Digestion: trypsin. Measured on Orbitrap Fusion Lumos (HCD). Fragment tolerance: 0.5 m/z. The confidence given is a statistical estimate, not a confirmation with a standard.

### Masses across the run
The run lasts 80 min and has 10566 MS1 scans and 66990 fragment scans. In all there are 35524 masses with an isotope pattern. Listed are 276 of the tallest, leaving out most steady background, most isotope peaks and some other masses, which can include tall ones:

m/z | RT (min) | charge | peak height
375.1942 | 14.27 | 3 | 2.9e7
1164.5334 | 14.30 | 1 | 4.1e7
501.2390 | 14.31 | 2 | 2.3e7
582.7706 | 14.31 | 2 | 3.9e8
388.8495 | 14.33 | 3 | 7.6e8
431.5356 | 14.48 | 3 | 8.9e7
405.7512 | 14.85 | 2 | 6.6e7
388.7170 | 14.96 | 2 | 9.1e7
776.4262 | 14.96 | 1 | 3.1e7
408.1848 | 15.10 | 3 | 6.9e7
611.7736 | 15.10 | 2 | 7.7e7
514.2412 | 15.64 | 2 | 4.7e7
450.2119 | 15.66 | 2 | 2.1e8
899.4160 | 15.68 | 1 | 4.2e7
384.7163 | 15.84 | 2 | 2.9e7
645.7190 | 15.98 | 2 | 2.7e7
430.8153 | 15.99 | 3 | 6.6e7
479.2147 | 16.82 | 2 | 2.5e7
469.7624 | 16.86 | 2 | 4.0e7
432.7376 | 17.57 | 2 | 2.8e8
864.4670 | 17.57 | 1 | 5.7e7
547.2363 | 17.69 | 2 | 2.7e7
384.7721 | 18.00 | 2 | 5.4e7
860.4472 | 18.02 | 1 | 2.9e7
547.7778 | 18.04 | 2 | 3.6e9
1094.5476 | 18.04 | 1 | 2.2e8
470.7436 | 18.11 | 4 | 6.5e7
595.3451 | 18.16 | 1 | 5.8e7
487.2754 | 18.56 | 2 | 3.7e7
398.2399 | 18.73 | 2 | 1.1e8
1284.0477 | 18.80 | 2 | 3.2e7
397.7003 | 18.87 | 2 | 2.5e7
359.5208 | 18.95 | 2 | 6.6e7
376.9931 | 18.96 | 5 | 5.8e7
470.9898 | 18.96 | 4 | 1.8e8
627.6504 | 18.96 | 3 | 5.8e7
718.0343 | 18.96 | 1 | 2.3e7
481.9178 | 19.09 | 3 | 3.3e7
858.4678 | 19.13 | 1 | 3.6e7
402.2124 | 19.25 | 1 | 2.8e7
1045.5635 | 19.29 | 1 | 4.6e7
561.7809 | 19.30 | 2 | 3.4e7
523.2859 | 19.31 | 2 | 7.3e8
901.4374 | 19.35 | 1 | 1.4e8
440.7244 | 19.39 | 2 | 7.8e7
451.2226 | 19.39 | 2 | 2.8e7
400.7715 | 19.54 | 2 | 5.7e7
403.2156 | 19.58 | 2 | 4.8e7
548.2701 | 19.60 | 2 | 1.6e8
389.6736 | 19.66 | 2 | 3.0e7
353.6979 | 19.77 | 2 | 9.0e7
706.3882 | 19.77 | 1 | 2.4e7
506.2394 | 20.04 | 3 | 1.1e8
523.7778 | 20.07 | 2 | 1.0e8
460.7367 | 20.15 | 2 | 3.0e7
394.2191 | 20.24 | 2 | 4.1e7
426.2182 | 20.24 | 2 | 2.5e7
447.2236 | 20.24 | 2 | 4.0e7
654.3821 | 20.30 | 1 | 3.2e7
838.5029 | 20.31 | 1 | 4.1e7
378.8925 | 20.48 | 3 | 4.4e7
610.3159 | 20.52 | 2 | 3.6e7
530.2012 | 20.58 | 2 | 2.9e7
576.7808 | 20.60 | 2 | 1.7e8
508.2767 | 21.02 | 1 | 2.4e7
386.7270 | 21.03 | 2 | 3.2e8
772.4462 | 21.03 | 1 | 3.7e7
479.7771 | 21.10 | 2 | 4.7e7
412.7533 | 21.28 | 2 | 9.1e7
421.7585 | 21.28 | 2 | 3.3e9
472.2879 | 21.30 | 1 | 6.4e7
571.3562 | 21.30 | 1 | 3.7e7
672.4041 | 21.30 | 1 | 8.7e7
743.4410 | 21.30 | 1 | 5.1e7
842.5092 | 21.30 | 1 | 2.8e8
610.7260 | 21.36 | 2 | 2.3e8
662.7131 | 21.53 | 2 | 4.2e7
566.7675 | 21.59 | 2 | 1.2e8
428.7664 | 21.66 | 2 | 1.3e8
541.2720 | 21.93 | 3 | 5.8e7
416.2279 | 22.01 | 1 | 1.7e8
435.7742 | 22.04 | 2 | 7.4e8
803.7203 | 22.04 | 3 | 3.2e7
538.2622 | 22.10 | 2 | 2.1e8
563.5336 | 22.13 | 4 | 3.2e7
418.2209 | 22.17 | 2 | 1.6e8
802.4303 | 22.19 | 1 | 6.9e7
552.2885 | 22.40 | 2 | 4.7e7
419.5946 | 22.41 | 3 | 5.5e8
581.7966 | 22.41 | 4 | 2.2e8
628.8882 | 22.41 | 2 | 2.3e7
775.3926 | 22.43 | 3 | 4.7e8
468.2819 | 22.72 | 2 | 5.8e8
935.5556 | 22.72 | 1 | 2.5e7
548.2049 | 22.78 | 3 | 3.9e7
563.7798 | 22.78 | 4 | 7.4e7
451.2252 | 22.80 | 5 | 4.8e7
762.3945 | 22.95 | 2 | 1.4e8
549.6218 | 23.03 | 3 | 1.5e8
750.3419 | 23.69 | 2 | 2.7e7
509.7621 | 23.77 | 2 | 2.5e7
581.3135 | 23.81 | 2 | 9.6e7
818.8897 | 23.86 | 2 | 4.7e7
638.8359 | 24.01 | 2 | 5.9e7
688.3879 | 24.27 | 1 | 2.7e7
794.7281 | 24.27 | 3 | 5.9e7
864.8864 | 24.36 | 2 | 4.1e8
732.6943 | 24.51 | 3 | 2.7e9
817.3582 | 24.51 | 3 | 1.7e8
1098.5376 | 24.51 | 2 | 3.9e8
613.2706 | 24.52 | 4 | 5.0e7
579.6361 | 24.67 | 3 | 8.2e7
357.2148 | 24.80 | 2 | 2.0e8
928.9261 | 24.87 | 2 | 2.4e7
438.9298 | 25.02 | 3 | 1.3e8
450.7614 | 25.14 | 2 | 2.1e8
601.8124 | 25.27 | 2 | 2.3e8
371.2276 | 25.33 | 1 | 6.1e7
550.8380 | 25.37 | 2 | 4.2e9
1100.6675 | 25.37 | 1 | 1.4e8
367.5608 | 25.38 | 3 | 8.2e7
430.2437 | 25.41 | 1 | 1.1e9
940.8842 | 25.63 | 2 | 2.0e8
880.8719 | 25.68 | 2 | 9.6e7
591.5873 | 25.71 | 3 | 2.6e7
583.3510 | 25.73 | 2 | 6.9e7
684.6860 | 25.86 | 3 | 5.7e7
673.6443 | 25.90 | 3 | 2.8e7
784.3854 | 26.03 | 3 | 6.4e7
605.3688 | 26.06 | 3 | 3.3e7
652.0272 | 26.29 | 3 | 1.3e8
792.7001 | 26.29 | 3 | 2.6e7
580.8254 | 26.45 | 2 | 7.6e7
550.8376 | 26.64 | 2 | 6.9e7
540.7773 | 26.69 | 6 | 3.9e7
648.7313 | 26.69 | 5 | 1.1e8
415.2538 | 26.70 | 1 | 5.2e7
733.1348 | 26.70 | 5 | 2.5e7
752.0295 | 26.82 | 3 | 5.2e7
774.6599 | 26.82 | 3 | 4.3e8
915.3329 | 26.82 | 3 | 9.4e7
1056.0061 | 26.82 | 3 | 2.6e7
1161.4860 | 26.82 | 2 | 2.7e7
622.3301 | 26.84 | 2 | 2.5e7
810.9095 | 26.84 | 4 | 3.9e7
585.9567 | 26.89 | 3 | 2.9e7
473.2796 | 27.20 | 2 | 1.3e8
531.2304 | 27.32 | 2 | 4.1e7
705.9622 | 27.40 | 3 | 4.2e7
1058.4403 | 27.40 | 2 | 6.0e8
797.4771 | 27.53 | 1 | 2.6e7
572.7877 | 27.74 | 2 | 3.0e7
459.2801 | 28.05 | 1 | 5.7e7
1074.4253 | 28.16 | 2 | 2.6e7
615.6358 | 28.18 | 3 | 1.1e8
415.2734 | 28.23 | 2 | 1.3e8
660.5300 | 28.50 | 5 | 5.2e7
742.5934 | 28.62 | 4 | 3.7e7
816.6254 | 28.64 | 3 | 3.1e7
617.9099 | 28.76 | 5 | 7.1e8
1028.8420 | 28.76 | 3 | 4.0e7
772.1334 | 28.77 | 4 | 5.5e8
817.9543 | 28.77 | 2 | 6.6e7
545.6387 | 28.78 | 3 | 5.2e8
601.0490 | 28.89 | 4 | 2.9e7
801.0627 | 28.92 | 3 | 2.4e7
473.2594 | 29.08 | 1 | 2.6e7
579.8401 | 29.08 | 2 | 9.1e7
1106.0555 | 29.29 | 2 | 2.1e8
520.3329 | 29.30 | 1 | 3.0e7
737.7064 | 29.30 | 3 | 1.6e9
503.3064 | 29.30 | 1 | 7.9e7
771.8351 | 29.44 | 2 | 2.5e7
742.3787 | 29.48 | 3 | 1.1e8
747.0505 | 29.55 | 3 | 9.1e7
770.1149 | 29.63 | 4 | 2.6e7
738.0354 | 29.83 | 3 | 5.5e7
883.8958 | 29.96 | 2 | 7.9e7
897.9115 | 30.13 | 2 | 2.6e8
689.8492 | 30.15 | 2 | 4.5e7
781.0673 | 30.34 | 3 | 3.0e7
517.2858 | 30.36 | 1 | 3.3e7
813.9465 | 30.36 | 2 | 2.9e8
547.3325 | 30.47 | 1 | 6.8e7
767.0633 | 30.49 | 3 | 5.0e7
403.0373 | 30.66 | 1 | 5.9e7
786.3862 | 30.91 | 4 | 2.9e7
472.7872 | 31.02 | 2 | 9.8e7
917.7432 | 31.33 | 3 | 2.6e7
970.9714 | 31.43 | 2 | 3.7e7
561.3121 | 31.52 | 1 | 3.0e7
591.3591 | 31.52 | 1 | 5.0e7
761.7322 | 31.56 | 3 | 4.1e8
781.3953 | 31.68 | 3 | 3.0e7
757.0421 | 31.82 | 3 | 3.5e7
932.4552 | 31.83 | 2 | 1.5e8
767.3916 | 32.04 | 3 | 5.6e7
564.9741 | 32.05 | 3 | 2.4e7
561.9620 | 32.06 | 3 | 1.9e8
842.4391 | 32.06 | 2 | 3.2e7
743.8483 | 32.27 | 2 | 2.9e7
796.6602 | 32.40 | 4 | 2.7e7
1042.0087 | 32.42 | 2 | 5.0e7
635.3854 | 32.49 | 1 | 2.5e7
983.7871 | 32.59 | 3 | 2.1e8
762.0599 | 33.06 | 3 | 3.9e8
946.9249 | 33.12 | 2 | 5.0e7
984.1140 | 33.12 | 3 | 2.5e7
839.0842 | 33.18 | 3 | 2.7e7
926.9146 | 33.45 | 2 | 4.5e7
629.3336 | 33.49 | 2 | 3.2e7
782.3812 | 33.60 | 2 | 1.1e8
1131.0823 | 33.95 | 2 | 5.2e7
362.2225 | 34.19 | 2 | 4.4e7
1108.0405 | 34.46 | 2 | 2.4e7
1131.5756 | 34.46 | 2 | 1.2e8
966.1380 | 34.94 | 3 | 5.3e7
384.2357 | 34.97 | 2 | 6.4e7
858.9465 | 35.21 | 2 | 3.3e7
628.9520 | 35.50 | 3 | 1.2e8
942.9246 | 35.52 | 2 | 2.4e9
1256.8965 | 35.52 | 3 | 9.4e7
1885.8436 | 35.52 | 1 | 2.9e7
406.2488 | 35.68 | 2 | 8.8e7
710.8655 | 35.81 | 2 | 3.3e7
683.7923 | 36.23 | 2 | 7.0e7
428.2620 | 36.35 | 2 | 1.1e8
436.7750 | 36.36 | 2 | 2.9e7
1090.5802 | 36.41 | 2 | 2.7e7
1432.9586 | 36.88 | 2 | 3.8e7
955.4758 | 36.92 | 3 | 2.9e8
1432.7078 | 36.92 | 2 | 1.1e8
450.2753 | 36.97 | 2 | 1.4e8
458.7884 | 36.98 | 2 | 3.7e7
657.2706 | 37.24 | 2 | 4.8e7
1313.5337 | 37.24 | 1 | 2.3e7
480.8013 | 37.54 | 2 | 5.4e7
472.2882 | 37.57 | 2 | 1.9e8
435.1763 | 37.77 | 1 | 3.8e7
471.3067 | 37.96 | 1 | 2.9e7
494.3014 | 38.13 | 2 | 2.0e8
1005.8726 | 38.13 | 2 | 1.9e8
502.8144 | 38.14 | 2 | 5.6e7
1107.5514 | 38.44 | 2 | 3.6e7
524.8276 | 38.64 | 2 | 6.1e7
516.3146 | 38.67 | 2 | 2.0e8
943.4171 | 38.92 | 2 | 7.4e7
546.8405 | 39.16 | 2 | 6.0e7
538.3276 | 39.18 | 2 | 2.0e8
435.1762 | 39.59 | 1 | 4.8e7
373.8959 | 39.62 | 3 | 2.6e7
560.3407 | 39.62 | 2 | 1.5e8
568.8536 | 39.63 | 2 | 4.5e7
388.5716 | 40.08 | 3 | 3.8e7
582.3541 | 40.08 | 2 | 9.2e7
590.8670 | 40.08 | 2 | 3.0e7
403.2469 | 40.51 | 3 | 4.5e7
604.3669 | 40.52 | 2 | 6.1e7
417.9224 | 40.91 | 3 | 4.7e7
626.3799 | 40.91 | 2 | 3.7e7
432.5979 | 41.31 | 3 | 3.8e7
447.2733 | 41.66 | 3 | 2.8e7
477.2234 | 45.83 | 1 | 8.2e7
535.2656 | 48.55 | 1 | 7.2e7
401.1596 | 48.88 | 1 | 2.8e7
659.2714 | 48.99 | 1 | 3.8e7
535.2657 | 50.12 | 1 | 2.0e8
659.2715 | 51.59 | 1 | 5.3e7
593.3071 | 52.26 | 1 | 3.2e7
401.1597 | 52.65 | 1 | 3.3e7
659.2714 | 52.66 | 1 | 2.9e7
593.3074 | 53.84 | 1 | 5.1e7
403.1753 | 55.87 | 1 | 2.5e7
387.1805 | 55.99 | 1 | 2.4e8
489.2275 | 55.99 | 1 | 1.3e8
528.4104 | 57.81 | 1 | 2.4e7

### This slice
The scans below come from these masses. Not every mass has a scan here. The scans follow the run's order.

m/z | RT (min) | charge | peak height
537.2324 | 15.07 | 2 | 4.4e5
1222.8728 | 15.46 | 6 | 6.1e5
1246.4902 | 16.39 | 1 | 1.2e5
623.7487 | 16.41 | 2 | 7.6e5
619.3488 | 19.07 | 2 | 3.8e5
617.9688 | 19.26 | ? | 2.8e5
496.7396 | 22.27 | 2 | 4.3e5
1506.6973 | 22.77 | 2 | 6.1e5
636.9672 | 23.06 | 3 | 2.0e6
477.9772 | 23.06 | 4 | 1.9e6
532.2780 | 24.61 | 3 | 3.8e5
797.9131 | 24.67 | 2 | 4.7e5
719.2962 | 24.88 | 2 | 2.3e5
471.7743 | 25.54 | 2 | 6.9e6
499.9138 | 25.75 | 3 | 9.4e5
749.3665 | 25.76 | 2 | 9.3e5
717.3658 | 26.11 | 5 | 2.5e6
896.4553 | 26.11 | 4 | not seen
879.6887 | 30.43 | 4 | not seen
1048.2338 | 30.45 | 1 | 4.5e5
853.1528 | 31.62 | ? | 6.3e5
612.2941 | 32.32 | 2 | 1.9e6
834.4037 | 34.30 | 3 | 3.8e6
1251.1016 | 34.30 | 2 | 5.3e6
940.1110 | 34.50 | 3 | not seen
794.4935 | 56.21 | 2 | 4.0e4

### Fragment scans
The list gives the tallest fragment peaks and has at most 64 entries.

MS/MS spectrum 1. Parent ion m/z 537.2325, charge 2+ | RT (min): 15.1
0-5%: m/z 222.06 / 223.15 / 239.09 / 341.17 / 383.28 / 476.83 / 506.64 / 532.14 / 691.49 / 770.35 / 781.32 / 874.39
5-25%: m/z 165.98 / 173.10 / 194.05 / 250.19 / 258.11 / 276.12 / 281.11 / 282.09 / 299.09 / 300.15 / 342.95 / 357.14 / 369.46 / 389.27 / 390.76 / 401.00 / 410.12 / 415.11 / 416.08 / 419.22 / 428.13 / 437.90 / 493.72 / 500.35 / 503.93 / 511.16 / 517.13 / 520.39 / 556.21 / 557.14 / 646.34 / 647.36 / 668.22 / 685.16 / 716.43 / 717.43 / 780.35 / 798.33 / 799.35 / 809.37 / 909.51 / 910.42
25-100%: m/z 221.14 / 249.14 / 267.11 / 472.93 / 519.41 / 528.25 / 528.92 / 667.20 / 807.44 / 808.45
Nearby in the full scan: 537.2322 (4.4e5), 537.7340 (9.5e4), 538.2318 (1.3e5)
Marked peaks: 528.25: precursor-H2O^2, 807.44: y6, 472.93: y7^2, 249.14: b2-H2O, 267.11: b2, 808.45: y6 13C, 667.20: b5-H2O, 646.34: y5, 258.11: y2-H2O, 389.27: y3, 276.12: y2, 798.33: b6, 685.16: b5, 410.12: b3-H2O, 780.35: b6-H2O, 557.14: b4, 500.35: y4-NH3, 428.13: b3, 647.36: y5 13C, 799.35: b6 13C, 770.35: a6, 239.09: a2
Hits:
1. EHC[Carboxymethyl]EQLEK | 0.99

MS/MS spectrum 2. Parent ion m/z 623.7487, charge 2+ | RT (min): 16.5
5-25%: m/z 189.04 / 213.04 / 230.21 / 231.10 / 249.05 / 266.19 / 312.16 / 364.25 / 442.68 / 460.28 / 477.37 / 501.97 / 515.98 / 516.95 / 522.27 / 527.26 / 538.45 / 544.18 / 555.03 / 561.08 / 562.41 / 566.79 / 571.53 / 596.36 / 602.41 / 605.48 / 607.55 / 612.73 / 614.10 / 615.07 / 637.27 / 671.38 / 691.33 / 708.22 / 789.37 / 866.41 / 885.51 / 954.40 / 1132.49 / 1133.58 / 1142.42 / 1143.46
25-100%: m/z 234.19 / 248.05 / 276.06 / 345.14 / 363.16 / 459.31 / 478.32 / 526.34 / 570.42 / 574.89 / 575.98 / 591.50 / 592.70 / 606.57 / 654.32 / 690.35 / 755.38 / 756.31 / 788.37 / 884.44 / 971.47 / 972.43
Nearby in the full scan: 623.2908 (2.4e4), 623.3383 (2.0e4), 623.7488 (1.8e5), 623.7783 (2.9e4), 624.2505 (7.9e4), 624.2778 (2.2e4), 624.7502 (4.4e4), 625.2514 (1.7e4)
Marked peaks: 971.47: y8, 248.05: a2, 972.43: y8 13C, 755.38: y6, 884.44: y7, 276.06: b2, 526.34: y4, 363.16: b3 or y3, 234.19: y2, 345.14: b3-H2O, 756.31: y6 13C, 654.32: y5, 615.07: precursor-H2O^2, 885.51: y7 13C, 866.41: y7-H2O or b7-H2O, 566.79: y9^2, 954.40: y8-NH3, 1132.49: y9, 637.27: y5-NH3, 527.26: y4 13C
Hits:
1. NC[Carboxymethyl]SETQYESK | 0.99

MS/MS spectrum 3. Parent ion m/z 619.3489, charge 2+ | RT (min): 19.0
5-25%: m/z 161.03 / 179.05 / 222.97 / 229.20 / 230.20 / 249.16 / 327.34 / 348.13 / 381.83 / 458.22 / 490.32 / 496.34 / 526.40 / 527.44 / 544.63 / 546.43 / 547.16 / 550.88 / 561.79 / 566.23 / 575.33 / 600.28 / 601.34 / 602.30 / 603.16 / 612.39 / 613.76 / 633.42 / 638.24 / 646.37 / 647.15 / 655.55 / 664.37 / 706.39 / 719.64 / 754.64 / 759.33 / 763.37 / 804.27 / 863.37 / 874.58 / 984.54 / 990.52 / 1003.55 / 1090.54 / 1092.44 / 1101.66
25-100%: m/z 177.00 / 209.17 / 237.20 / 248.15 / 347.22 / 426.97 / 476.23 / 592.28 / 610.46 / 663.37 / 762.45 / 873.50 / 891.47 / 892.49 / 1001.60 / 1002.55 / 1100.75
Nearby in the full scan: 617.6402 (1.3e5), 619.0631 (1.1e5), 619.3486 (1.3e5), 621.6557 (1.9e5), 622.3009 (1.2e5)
Marked peaks: 1001.60: y9, 237.20: b2, 209.17: a2, 1002.55: y9 13C, 248.15: y2, 1100.75: y10, 347.22: y3, 891.47: b8, 610.46: precursor-H2O^2, 762.45: b7, 592.28: b5, 873.50: y8, 476.23: y4, 663.37: b6, 646.37: y6, 575.33: y5, 990.52: b9, 1101.66: y10 13C, 984.54: y9-NH3, 458.22: y4-H2O, 874.58: y8 13C, 763.37: b7 13C, 550.88: y10^2, 759.33: y7, 664.37: b6 13C
Hits:
1. HVQNIAVEVTK | 0.99

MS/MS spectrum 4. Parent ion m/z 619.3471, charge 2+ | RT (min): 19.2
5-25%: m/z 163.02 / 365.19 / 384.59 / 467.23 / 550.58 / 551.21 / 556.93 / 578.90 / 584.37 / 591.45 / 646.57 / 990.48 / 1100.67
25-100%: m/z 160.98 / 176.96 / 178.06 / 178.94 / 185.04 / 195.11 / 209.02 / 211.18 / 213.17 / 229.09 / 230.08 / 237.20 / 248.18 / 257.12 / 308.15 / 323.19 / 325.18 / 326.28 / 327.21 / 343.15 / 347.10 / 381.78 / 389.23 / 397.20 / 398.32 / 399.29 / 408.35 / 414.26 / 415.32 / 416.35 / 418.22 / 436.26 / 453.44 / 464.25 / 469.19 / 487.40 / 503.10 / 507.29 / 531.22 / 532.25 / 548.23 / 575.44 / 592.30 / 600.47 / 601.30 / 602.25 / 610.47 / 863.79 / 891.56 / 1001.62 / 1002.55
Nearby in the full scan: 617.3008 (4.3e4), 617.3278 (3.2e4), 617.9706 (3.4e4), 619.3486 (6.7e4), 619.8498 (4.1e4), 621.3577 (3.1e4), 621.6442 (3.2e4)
Same precursor as scan 3 and at about the same time. Shared peaks include scan 3's b8, b9, y2, y5, y6, y9, y10 and y10^2.
Marked peaks: 209.02: a2, 1001.62: y9, 237.20: b2, 592.30: b5, 610.47: precursor-H2O^2, 347.10: y3 or b3-H2O, 1002.55: y9 13C, 575.44: y5, 248.18: y2, 381.78: b7^2, 891.56: b8, 990.48: b9, 646.57: y6, 365.19: b3, 1100.67: y10, 551.21: y10^2
Hits:
1. HVQNIAVEVTK | 0.99

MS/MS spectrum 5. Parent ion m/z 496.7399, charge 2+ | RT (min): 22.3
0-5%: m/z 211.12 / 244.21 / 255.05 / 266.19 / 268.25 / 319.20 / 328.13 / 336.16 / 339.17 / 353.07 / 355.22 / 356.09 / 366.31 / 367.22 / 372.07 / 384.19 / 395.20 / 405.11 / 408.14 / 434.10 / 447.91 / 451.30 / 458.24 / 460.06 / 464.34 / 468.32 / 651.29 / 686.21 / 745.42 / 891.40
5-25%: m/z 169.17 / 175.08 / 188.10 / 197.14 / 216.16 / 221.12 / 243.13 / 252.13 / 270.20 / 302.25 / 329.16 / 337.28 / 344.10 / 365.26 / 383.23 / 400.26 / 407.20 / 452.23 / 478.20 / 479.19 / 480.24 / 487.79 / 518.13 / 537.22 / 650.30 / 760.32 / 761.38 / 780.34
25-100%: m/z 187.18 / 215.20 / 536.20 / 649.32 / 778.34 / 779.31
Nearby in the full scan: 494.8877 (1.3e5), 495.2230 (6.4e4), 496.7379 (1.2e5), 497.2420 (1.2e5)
Marked peaks: 187.18: a2, 778.34: y6, 215.20: b2, 779.31: y6 13C, 649.32: y5, 536.20: y4, 197.14: b2-H2O, 407.20: y3, 650.30: y5 13C, 760.32: y6-H2O, 344.10: b3, 175.08: y1, 518.13: y4-H2O, 537.22: y4 13C, 408.14: y3 13C, 319.20: y2-NH3, 336.16: y2, 891.40: y7
Hits:
1. TLEIEAC[Carboxymethyl]R | 0.99

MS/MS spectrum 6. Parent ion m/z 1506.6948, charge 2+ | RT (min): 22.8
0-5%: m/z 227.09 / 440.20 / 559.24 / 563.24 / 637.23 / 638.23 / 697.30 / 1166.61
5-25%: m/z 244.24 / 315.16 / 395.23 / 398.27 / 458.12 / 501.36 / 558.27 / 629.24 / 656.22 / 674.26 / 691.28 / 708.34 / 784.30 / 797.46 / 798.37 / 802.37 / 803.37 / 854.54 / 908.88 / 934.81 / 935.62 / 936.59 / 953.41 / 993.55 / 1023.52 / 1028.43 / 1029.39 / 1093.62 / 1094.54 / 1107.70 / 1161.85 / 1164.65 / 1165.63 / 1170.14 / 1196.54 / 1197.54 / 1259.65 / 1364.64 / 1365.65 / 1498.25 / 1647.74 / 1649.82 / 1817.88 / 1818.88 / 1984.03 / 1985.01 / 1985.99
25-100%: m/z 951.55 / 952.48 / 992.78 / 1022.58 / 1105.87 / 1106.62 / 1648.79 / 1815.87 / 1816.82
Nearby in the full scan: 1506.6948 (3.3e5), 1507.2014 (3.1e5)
Marked peaks: 951.55: y11, 952.48: y11 13C, 1105.87: y24^2, 1648.79: y18, 1022.58: y12, 1028.43: b10, 1023.52: y12 13C, 1985.99: y22 13C, 935.62: y21-H2O^2, 1985.01: y22, 1649.82: y18 13C, 244.24: y2, 802.37: b8, 558.27: y6, 1196.54: b12, 1170.14: y25^2, 674.26: b7, 1093.62: y13, 1197.54: b12 13C, 1164.65: y14, 908.88: y20^2, 1029.39: b10 13C, 1365.65: b14 13C, 656.22: b7-H2O, 1364.64: b14, 854.54: y10, 1165.63: y14 13C, 1094.54: y13 13C, 629.24: y7, 315.16: y3, 784.30: b8-H2O, 797.46: y9, 501.36: y5, 398.27: b5-H2O, 227.09: y2-NH3, 559.24: y6 13C
Hits:
1. SEGAAEEQPEPAPAPEQ[Deamidated]EAAAPGPAAGGEAPK | 0.75
2. SEGAAEEQPEPAPAPEQEAAAPGPAAGGEAPK picked at isotope +1 | 0.10

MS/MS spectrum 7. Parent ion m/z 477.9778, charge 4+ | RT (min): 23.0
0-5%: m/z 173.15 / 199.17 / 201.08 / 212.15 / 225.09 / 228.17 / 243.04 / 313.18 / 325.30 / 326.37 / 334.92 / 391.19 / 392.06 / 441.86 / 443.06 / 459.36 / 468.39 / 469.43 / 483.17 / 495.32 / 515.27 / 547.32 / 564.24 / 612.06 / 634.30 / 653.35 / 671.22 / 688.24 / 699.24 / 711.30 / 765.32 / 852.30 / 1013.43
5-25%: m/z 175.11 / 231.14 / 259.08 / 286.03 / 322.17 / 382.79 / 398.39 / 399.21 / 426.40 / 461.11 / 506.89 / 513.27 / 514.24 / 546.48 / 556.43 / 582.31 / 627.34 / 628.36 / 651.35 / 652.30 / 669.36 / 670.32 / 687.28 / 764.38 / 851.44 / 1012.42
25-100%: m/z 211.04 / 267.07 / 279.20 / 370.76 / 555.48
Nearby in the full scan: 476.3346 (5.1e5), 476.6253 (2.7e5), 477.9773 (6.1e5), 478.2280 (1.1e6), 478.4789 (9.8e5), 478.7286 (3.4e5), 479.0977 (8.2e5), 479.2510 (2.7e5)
Marked peaks: 555.48: y9^2, 370.76: y9^3, 506.89: y8^2, 426.40: y7^2 or b4, 669.36: b7-H2O, 399.21: y3, 514.24: y4, 627.34: y5, 382.79: y6^2, 851.44: y7, 175.11: y1, 764.38: y6, 582.31: b6-H2O, 687.28: b7, 513.27: b5, 1012.42: y8, 628.36: y5 13C, 852.30: y7 13C, 515.27: y4 13C, 199.17: b2, 313.18: b3, 688.24: b7 13C, 1013.43: y8 13C, 765.32: y6 13C
Hits:
1. TPNLSSSLPC[Carboxymethyl]SHLDSHR | 0.99

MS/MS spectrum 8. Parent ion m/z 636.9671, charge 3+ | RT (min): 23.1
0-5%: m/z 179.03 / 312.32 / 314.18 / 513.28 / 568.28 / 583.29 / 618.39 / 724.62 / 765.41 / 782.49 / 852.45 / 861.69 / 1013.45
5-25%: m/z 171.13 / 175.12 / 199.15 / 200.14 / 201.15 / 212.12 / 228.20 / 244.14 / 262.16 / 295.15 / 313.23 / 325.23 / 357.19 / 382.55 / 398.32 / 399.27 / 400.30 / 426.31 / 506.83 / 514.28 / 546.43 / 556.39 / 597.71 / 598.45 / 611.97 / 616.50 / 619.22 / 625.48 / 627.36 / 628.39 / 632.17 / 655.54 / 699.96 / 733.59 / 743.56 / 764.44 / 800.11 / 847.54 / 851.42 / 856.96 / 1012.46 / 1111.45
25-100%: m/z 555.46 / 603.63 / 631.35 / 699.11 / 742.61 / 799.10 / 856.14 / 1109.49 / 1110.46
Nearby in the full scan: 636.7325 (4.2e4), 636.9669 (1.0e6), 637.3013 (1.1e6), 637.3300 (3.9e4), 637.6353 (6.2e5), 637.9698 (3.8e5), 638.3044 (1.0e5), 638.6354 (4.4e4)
Same neutral mass as scan 7, at another charge and at about the same time. The peaks in common include that scan's y3, y4, y5, y6, y7, y8, y8^2 and y9^2.
Marked peaks: 742.61: y13^2, 555.46: y9^2, 603.63: y16^3, 1109.49: y9, 631.35: precursor-H2O^3, 699.11: y12^2, 1110.46: y9 13C, 799.10: y14^2, 856.14: y15^2, 426.31: b4, 199.15: b2, 627.36: y5, 399.27: y3, 171.13: a2, 514.28: y4, 611.97: y10^2, 313.23: b3, 655.54: y11^2, 175.12: y1, 398.32: a4, 764.44: y6, 628.39: y5 13C, 733.59: y13-H2O^2, 851.42: y7, 1012.46: y8, 546.43: y9-H2O^2, 400.30: y3 13C, 506.83: y8^2, 782.49: b8-H2O, 765.41: y6 13C, 312.32: y2, 513.28: b5, 583.29: b6-NH3, 852.45: y7 13C, 1013.45: y8 13C
Hits:
1. TPNLSSSLPC[Carboxymethyl]SHLDSHR | 0.99

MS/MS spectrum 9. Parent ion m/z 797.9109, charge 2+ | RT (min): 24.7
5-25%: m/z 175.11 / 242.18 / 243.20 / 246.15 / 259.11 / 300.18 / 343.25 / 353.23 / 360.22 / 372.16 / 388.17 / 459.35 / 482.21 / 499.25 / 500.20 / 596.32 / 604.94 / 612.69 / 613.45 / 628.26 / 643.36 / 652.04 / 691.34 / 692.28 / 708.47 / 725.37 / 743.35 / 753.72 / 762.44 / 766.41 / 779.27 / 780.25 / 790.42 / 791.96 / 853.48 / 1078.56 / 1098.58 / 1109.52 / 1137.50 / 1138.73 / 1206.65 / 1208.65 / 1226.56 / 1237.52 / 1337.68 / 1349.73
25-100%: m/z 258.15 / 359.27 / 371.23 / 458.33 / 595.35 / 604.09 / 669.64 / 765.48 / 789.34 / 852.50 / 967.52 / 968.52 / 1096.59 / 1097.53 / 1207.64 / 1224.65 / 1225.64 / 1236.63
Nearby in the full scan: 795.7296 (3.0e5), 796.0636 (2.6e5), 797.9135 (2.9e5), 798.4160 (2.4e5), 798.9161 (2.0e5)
Marked peaks: 1096.59: y10, 258.15: b3, 967.52: y9, 1224.65: y11, 669.64: y12^2, 1225.64: y11 13C, 1097.53: y10 13C, 852.50: y8, 595.35: y5, 359.27: y3, 789.34: precursor-H2O^2, 371.23: b4, 765.48: y7, 1236.63: b12, 1207.64: y11-NH3, 458.33: y4, 968.52: y9 13C, 853.48: y8 13C, 246.15: y2, 175.11: y1, 1137.50: b11, 596.32: y5 13C, 708.47: y6, 343.25: a4, 762.44: y14^2, 1208.65: y11-NH3 13C, 1078.56: y10-H2O, 1337.68: y12, 499.25: b5, 691.34: y6-NH3, 1349.73: b13, 743.35: b7, 1206.65: y11-H2O, 628.26: b6, 360.22: y3 13C, 766.41: y7 13C, 372.16: b4 13C, 459.35: y4 13C, 482.21: b5-NH3, 1237.52: b12 13C, 353.23: b4-H2O, 1109.52: a11
Hits:
1. AGELQEDSGLHVLAR | 0.99

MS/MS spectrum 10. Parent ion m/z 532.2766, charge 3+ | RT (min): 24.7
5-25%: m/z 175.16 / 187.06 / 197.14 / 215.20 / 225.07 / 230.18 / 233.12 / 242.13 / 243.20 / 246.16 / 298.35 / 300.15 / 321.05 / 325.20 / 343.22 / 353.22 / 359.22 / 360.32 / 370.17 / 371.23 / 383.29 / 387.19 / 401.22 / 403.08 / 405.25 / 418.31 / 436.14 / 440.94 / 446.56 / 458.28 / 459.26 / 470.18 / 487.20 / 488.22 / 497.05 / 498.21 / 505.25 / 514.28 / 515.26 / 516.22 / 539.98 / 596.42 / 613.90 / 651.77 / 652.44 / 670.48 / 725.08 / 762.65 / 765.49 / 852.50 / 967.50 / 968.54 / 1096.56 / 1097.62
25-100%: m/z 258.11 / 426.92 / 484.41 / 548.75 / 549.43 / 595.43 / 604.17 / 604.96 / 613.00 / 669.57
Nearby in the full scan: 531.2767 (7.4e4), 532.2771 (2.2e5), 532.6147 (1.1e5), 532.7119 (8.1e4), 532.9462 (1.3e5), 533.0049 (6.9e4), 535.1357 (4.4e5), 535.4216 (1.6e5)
The same neutral mass as scan 9, in a different charge state and at about the same time. Recurring here: that scan's y4, y5, y7, y8, y9, y10, y12^2 and y14^2.
Marked peaks: 258.11: b3, 595.43: y5, 426.92: y8^2, 548.75: y10^2, 669.57: y12^2, 613.00: y11^2, 484.41: y9^2, 539.98: y10-H2O^2, 359.22: y3, 458.28: y4, 298.35: y5^2, 1096.56: y10, 967.50: y9, 852.50: y8, 968.54: y9 13C, 371.23: b4, 383.29: y7^2, 246.16: y2, 175.16: y1, 762.65: y14^2, 596.42: y5 13C, 765.49: y7, 1097.62: y10 13C, 343.22: a4, 446.56: y12^3, 353.22: b4-H2O, 459.26: y4 13C, 360.32: y3 13C, 725.08: y13-H2O^2
Hits:
1. AGELQEDSGLHVLAR | 0.99

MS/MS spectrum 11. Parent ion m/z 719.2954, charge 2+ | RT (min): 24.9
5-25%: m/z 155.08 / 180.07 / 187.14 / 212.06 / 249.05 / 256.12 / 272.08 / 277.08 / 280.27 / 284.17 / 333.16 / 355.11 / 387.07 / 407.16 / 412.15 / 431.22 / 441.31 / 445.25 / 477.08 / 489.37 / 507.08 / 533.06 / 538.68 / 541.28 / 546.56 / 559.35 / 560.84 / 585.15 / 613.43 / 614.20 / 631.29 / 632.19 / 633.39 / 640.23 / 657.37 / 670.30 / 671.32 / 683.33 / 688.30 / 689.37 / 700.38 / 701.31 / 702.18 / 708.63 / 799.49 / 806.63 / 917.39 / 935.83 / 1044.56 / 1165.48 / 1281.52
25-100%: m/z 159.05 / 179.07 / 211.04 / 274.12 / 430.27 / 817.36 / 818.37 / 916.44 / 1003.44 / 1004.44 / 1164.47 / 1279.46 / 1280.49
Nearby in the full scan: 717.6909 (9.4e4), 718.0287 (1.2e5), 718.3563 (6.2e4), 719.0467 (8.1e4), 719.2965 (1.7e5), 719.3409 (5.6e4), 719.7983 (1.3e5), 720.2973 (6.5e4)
Marked peaks: 430.27: y3, 817.36: y6, 1003.44: y8, 1279.46: y10, 274.12: b3, 916.44: y7, 1164.47: y9, 1280.49: y10 13C, 1004.44: y8 13C, 818.37: y6 13C, 688.30: y5, 1165.48: y9 13C, 431.22: y3 13C, 559.35: y4, 412.15: y3-H2O, 917.39: y7 13C, 541.28: y4-H2O, 631.29: y10-H2O^2, 407.16: a4, 333.16: y2, 689.37: y5 13C, 256.12: b3-H2O, 670.30: y5-H2O, 640.23: y10^2
Hits:
1. SADC[Carboxymethyl]SVEEEPWK | 0.99

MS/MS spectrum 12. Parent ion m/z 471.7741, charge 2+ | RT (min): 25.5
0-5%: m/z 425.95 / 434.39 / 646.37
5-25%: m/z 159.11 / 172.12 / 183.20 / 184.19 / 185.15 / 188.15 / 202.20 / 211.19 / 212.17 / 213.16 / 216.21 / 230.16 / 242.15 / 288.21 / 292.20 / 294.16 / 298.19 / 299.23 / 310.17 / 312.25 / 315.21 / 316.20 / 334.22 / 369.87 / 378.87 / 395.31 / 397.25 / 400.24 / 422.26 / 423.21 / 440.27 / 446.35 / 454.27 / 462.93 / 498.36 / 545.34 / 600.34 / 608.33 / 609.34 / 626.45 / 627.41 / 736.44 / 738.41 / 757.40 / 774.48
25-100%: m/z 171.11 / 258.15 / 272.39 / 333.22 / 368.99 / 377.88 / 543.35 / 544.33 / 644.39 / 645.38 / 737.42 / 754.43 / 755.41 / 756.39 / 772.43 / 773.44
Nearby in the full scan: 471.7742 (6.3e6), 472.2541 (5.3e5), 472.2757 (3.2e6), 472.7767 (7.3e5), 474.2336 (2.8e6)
Marked peaks: 543.35: y4, 333.22: y2, 644.39: y5, 772.43: y6, 171.11: b2, 272.39: y4^2, 544.33: y4 13C, 645.38: y5 13C, 773.44: y6 13C, 159.11: imm. W, 299.23: b3, 446.35: y3, 316.20: y2-NH3, 462.93: precursor-H2O^2, 315.21: y2-H2O, 400.24: b4
Hits:
1. GLQTPIWK | 0.99

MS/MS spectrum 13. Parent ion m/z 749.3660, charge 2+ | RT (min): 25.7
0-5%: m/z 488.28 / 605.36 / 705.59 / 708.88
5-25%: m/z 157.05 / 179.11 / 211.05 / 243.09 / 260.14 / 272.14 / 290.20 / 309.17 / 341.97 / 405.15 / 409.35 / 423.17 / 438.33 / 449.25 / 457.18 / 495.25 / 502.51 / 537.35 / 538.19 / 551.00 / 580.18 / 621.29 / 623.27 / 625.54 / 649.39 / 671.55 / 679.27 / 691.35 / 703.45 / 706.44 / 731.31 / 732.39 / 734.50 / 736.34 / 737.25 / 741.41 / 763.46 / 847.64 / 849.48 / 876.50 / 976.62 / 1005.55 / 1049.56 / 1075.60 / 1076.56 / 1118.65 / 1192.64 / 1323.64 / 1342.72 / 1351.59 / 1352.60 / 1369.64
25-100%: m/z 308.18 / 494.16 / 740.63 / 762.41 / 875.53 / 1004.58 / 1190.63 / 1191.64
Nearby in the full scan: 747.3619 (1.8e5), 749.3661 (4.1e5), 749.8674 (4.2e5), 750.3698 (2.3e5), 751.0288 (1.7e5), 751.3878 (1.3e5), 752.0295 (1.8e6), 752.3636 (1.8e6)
Marked peaks: 308.18: y2, 1190.63: b10, 1191.64: b10 13C, 1004.58: b8, 494.16: y4, 762.41: b6, 875.53: b7, 740.63: precursor-H2O^2, 1005.55: b8 13C, 423.17: y3, 1351.59: b11, 1075.60: b9, 623.27: y5, 876.50: b7 13C, 736.34: y6, 1352.60: b11 13C, 649.39: b5, 763.46: b6 13C, 290.20: y2-H2O, 1076.56: b9 13C, 438.33: b7^2, 1323.64: y11-H2O or a11, 734.50: a6, 495.25: y4 13C, 449.25: b3, 737.25: y6 13C, 849.48: y7, 671.55: y11^2, 1049.56: y9, 621.29: a5, 405.15: y3-H2O, 605.36: y5-H2O
Hits:
1. RYESLLLEADC[Carboxymethyl]K | 0.99

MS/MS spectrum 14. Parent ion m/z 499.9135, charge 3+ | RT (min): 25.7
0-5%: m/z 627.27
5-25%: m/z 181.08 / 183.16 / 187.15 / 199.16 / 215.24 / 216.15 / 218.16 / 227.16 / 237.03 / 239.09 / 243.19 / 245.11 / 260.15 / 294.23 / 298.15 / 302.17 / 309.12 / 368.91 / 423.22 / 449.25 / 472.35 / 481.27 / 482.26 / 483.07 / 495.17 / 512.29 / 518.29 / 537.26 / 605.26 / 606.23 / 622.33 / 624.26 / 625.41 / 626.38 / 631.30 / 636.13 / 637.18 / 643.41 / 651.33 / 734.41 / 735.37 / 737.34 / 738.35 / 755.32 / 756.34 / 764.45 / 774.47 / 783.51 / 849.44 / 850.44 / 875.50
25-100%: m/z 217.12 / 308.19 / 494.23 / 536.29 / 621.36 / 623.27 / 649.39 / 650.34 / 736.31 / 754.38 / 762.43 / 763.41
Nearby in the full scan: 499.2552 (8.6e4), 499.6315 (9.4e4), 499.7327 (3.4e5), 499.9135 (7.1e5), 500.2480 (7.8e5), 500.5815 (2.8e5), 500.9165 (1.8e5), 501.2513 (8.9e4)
The same neutral mass as scan 13, at another charge and at about the same time. Shared peaks include scan 13's b6, b7, y2, y3, y4, y5, y6 and y7.
Marked peaks: 649.39: b5, 762.43: b6, 623.27: y5, 736.31: y6, 308.19: y2, 494.23: y4, 650.34: b5 13C, 763.41: b6 13C, 536.29: b4, 621.36: a5, 737.34: y6 13C, 624.26: y5 13C, 605.26: y5-H2O, 423.22: y3, 518.29: b4-H2O, 537.26: b4 13C, 849.44: y7, 495.17: y4 13C, 368.91: y6^2, 449.25: b3, 875.50: b7, 850.44: y7 13C, 302.17: b2-H2O, 631.30: b5-H2O
Hits:
1. RYESLLLEADC[Carboxymethyl]K | 0.99

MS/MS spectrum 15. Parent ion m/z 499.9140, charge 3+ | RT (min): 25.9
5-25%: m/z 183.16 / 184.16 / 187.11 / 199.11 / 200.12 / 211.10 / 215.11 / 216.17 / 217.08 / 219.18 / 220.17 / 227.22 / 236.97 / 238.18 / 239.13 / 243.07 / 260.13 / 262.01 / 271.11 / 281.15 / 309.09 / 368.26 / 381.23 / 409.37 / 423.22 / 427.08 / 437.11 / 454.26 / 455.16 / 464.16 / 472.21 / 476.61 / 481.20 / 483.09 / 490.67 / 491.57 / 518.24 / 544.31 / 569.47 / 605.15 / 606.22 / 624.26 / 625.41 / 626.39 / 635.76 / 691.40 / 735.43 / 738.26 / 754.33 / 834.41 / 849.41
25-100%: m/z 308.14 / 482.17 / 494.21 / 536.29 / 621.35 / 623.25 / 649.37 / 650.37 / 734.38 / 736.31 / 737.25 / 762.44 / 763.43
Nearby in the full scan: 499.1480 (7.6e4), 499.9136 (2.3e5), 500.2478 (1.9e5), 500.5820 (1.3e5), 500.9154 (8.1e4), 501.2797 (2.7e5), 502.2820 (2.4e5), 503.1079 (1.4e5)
Same precursor as scan 14 and at about the same time. Recurring here: that scan's b5, b6, y2, y3, y4, y5, y6 and y7.
Marked peaks: 649.37: b5, 762.44: b6, 623.25: y5, 308.14: y2, 536.29: b4, 482.17: y8^2, 736.31: y6, 763.43: b6 13C, 494.21: y4, 650.37: b5 13C, 621.35: a5, 624.26: y5 13C, 423.22: y3, 849.41: y7, 518.24: b4-H2O
Hits:
1. RYESLLLEADC[Carboxymethyl]K | 0.99

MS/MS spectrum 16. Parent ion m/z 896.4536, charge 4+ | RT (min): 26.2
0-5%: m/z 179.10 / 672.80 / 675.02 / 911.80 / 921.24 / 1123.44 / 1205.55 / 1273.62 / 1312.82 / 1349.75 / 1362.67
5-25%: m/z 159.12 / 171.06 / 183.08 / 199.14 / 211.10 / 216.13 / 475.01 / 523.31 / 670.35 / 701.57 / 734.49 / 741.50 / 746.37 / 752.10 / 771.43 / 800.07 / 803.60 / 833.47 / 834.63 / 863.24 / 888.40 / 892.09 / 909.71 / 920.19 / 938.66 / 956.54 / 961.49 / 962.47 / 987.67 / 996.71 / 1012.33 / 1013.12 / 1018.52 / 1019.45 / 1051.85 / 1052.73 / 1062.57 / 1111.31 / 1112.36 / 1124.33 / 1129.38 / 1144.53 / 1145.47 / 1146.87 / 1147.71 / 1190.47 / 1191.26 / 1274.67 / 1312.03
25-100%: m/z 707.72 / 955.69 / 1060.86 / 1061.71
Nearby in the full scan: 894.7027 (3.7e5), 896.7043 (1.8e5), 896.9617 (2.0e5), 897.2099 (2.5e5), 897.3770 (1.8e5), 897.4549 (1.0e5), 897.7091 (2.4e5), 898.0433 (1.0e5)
Marked peaks: 1060.86: y20^2, 707.72: y20^3, 955.69: y18^2, 1190.47: y23^2, 1111.31: y21^2, 159.12: imm. W, 1146.87: y22^2 or b23-H2O^2, 920.19: y17^2, 771.43: y7, 1018.52: b10, 171.06: a2, 834.63: y15^2, 741.50: y21^3, 1312.03: y25^2, 523.31: b6, 1012.33: y19^2, 961.49: b9, 833.47: b8, 199.14: b2, 734.49: y13^2, 670.35: b7, 892.09: precursor-H2O^4, 1362.67: b13
Hits:
1. TPPAGVFYQGWSATPIANGSLGHDIHHPRGDAKK | 0.99

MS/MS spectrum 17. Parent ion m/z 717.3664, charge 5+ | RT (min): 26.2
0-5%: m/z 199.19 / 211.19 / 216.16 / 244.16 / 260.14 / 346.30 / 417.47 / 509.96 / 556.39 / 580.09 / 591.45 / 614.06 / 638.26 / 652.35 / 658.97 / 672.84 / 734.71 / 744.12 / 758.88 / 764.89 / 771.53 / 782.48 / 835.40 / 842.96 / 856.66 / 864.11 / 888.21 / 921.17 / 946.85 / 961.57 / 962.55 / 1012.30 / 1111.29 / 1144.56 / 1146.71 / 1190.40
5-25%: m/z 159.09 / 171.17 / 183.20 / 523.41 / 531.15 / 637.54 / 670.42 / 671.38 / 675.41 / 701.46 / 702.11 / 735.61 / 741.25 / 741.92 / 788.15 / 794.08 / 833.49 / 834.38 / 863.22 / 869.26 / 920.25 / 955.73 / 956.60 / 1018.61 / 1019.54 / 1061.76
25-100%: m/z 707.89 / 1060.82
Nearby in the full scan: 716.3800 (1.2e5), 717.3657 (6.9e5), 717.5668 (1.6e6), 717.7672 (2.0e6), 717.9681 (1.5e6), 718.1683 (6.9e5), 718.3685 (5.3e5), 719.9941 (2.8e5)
Same neutral mass as scan 16, at another charge and at about the same time. Shared peaks include scan 16's y7, y17^2, y18^2, y19^2, y20^2, y21^2, y21^3 and y23^2.
Marked peaks: 1060.82: y20^2, 955.73: y18^2, 159.09: imm. W, 741.25: y21^3, 670.42: b7, 1018.61: b10, 788.15: y23-H2O^3 or y23-NH3^3, 920.25: y17^2, 794.08: y23^3, 637.54: y11^2 or y18^3, 1019.54: b10 13C, 523.41: b6, 171.17: a2, 671.38: b7 13C, 833.49: b8, 1012.30: y19^2, 961.57: b9, 199.19: b2, 652.35: b7-H2O, 1111.29: y21^2, 771.53: y7, 1190.40: y23^2, 346.30: y3
Hits:
1. TPPAGVFYQGWSATPIANGSLGHDIHHPRGDAKK | 0.99

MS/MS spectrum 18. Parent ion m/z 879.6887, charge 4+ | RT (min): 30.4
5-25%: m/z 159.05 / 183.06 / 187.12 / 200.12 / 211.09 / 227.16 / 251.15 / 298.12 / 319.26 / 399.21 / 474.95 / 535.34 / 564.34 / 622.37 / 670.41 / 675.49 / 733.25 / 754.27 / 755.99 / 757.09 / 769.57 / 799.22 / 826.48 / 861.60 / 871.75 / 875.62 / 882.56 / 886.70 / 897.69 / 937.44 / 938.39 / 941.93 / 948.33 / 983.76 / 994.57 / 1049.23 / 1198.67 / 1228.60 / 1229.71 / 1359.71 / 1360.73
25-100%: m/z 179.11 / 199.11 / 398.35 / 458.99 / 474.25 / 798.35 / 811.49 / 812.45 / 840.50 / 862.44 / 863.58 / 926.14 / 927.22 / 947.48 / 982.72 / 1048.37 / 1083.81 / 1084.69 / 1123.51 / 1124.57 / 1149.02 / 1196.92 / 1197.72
Marked peaks: 798.35: y23^3, 1196.92: y23^2, 1123.51: b11, 1124.57: b11 13C, 1083.81: y21^2, 947.48: y9, 862.44: y17^2 or b8-H2O, 1048.37: y20^2, 1149.02: y33^3, 982.72: y19^2, 926.14: y18^2, 474.25: y9^2, 1228.60: y12, 535.34: b5, 755.99: y15^2, 937.44: b9, 948.33: y9 13C, 675.49: b13^2, 1229.71: y12 13C, 319.26: y3, 183.06: b2-NH3, 622.37: b6, 938.39: b9 13C
Hits:
1. AQVHVSEEGGEPEAMLQVLGPKPALPEGTEDTAK picked at isotope +1 | 0.70
2. AQVHVSEEGGEPEAMLQ[Deamidated]VLGPKPALPEGTEDTAK | 0.15

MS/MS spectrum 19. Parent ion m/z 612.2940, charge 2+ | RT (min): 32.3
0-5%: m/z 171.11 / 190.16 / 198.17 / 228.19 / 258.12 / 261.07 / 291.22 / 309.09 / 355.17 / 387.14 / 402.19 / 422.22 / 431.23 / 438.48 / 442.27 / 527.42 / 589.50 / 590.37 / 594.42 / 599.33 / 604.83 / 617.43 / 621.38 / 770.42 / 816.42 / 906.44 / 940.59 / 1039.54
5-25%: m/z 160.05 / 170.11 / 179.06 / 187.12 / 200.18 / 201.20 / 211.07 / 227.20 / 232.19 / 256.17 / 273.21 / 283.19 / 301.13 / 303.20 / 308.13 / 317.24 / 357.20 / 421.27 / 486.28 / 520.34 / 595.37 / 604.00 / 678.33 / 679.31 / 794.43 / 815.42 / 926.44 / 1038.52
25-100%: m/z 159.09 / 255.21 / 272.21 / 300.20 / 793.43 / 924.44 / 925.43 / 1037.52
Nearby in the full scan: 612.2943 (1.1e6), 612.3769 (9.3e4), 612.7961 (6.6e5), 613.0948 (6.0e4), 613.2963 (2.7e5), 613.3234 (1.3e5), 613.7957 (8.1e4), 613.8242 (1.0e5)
Marked peaks: 272.21: a2, 924.44: y8, 925.43: y8 13C, 300.20: b2, 793.43: y7, 1037.52: y9, 421.27: y3, 678.33: y6, 308.13: y2, 1038.52: y9 13C, 794.43: y7 13C, 283.19: b2-NH3, 679.31: y6 13C, 520.34: y4, 291.22: y2-NH3, 621.38: y5, 431.23: b3, 422.22: y3 13C, 906.44: y8-H2O
Hits:
1. WLMDGTVLC[Carboxymethyl]K | 0.99

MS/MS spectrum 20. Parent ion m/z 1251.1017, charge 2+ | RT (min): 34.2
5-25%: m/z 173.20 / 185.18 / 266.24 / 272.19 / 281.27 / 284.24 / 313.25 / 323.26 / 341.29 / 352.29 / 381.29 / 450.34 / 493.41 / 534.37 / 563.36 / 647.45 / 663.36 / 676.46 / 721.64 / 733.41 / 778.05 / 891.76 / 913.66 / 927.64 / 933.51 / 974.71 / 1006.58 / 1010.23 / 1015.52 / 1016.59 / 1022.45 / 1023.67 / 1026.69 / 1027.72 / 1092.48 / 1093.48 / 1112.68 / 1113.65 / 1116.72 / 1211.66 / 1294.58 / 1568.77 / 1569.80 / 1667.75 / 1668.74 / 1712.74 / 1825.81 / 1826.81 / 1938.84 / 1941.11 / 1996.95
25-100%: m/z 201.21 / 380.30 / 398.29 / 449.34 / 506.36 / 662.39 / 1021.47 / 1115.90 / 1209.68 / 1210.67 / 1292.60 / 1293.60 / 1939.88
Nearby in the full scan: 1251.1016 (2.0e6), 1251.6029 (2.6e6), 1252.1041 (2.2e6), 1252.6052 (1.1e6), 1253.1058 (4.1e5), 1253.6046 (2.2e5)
Marked peaks: 1209.68: y12, 1210.67: y12 13C, 449.34: y4, 1292.60: b12, 1293.60: b12 13C, 1115.90: y21^2, 201.21: b2, 1939.88: b18 13C, 506.36: y5, 1112.68: y11, 1938.84: b18, 563.36: y6, 341.29: a4, 676.46: y7, 173.20: a2, 1826.81: b17 13C, 352.29: y3, 450.34: y4 13C, 1015.52: y10, 272.19: b3, 1568.77: y15, 1825.81: b17, 933.51: b9, 913.66: b17^2, 1569.80: y15 13C, 1016.59: y10 13C, 1712.74: b16
Hits:
1. TVAPSTC[Carboxymethyl]SKPTC[Carboxymethyl]PPPELLGGPSVF | 0.99

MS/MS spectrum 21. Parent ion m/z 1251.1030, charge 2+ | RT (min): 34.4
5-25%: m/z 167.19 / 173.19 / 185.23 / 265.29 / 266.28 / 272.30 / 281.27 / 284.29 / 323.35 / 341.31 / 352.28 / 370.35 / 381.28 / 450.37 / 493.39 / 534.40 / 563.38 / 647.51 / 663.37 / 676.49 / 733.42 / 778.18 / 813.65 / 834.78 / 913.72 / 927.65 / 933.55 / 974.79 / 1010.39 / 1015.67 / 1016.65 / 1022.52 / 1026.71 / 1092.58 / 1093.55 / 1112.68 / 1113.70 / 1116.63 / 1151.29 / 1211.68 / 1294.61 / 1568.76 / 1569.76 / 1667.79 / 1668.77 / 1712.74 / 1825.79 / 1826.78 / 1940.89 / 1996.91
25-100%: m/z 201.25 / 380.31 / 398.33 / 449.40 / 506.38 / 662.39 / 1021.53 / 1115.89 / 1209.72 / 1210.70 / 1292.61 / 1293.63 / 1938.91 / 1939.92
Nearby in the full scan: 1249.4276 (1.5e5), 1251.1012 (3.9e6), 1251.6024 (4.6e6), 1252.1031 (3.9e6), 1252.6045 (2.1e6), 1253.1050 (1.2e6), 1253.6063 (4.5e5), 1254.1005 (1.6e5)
The same precursor as scan 20 and at about the same time. The peaks in common include scan 20's y5, y6, y7, y10, y11, y12, y15 and y21^2.
Marked peaks: 1209.72: y12, 1210.70: y12 13C, 449.40: y4, 1292.61: b12, 1293.63: b12 13C, 506.38: y5, 1939.92: b18 13C, 201.25: b2, 1115.89: y21^2, 1938.91: b18, 1112.68: y11, 676.49: y7, 341.31: a4, 563.38: y6, 173.19: a2, 1568.76: y15, 1825.79: b17, 1826.78: b17 13C, 272.30: b3, 933.55: b9, 1015.67: y10, 352.28: y3, 1151.29: y22^2, 1569.76: y15 13C, 450.37: y4 13C, 1712.74: b16, 913.72: b17^2, 265.29: y2
Hits:
1. TVAPSTC[Carboxymethyl]SKPTC[Carboxymethyl]PPPELLGGPSVF | 0.99

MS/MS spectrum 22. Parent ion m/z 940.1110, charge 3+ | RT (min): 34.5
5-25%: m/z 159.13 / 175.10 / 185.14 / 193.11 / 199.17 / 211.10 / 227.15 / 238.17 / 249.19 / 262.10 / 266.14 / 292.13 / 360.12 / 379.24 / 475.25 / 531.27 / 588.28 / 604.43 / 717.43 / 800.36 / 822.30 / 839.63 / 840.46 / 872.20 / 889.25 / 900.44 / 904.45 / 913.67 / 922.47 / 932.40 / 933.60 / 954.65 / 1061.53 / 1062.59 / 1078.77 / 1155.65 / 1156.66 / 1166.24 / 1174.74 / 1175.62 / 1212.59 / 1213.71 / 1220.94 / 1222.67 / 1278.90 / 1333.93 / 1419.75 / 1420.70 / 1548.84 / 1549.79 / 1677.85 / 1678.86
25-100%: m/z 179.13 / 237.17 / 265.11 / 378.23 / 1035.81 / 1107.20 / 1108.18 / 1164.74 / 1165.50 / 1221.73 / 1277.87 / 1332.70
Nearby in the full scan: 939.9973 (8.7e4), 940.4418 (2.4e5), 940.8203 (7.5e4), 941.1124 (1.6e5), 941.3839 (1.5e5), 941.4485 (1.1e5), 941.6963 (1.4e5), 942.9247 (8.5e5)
Marked peaks: 237.17: a2, 265.11: b2, 1164.74: y21^2, 1277.87: y23^2, 378.23: b3, 1108.18: b20^2, 1107.20: y20^2, 1332.70: y12, 1078.77: y19^2, 839.63: y15^2, 1419.75: y13, 475.25: y4, 1420.70: y13 13C, 1061.53: y9, 1220.94: y22^2, 932.40: y8, 175.10: y1, 1156.66: y10-H2O, 1548.84: y14, 1155.65: y21-H2O^2, 1677.85: y15, 588.28: b5-H2O, 1062.59: y9 13C, 1174.74: y10, 717.43: y6, 954.65: y17^2, 1175.62: y10 13C, 604.43: y5, 1549.79: y14 13C, 889.25: y16^2, 360.12: b3-H2O, 531.27: y9^2
Hits:
1. TYLLDGSC[Carboxymethyl]MVEESGTLESQLEATKR | 0.99

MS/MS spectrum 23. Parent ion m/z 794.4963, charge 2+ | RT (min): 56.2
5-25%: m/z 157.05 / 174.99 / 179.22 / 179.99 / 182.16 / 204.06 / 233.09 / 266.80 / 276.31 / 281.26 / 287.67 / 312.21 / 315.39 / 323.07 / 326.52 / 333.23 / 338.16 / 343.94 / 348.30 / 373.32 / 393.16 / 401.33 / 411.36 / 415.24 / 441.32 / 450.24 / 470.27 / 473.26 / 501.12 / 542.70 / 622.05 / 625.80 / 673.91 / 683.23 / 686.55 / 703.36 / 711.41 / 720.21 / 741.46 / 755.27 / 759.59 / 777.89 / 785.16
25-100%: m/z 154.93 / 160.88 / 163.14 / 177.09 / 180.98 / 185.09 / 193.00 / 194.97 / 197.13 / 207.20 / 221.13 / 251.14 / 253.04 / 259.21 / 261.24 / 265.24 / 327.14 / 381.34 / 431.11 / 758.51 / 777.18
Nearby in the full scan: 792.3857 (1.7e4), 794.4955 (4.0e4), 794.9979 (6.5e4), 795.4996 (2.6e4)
Marked peaks: no ion series assigned
Hits: no peptide assigned

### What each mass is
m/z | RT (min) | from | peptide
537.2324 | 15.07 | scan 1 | EHC[Carboxymethyl]EQLEK
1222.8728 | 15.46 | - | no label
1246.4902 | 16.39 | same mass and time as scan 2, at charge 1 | NC[Carboxymethyl]SETQYESK
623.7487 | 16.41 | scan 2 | NC[Carboxymethyl]SETQYESK
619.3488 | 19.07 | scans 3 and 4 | HVQNIAVEVTK
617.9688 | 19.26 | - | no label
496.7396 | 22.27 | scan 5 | TLEIEAC[Carboxymethyl]R
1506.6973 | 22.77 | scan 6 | SEGAAEEQPEPAPAPEQ[Deamidated]EAAAPGPAAGGEAPK (uncertain)
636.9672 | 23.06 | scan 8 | TPNLSSSLPC[Carboxymethyl]SHLDSHR
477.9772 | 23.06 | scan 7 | TPNLSSSLPC[Carboxymethyl]SHLDSHR
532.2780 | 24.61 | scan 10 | AGELQEDSGLHVLAR
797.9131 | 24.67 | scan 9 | AGELQEDSGLHVLAR
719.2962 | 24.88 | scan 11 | SADC[Carboxymethyl]SVEEEPWK
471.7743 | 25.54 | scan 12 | GLQTPIWK
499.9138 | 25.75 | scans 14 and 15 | RYESLLLEADC[Carboxymethyl]K
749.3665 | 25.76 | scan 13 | RYESLLLEADC[Carboxymethyl]K
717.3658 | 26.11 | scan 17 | TPPAGVFYQGWSATPIANGSLGHDIHHPRGDAKK
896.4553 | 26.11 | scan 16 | TPPAGVFYQGWSATPIANGSLGHDIHHPRGDAKK
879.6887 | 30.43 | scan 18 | AQVHVSEEGGEPEAMLQVLGPKPALPEGTEDTAK picked at isotope +1 (uncertain)
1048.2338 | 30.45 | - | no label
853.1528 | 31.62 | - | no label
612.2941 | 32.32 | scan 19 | WLMDGTVLC[Carboxymethyl]K
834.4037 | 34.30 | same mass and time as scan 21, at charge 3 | TVAPSTC[Carboxymethyl]SKPTC[Carboxymethyl]PPPELLGGPSVF
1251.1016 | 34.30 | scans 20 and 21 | TVAPSTC[Carboxymethyl]SKPTC[Carboxymethyl]PPPELLGGPSVF
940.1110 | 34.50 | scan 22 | TYLLDGSC[Carboxymethyl]MVEESGTLESQLEATKR
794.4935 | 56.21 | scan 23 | no label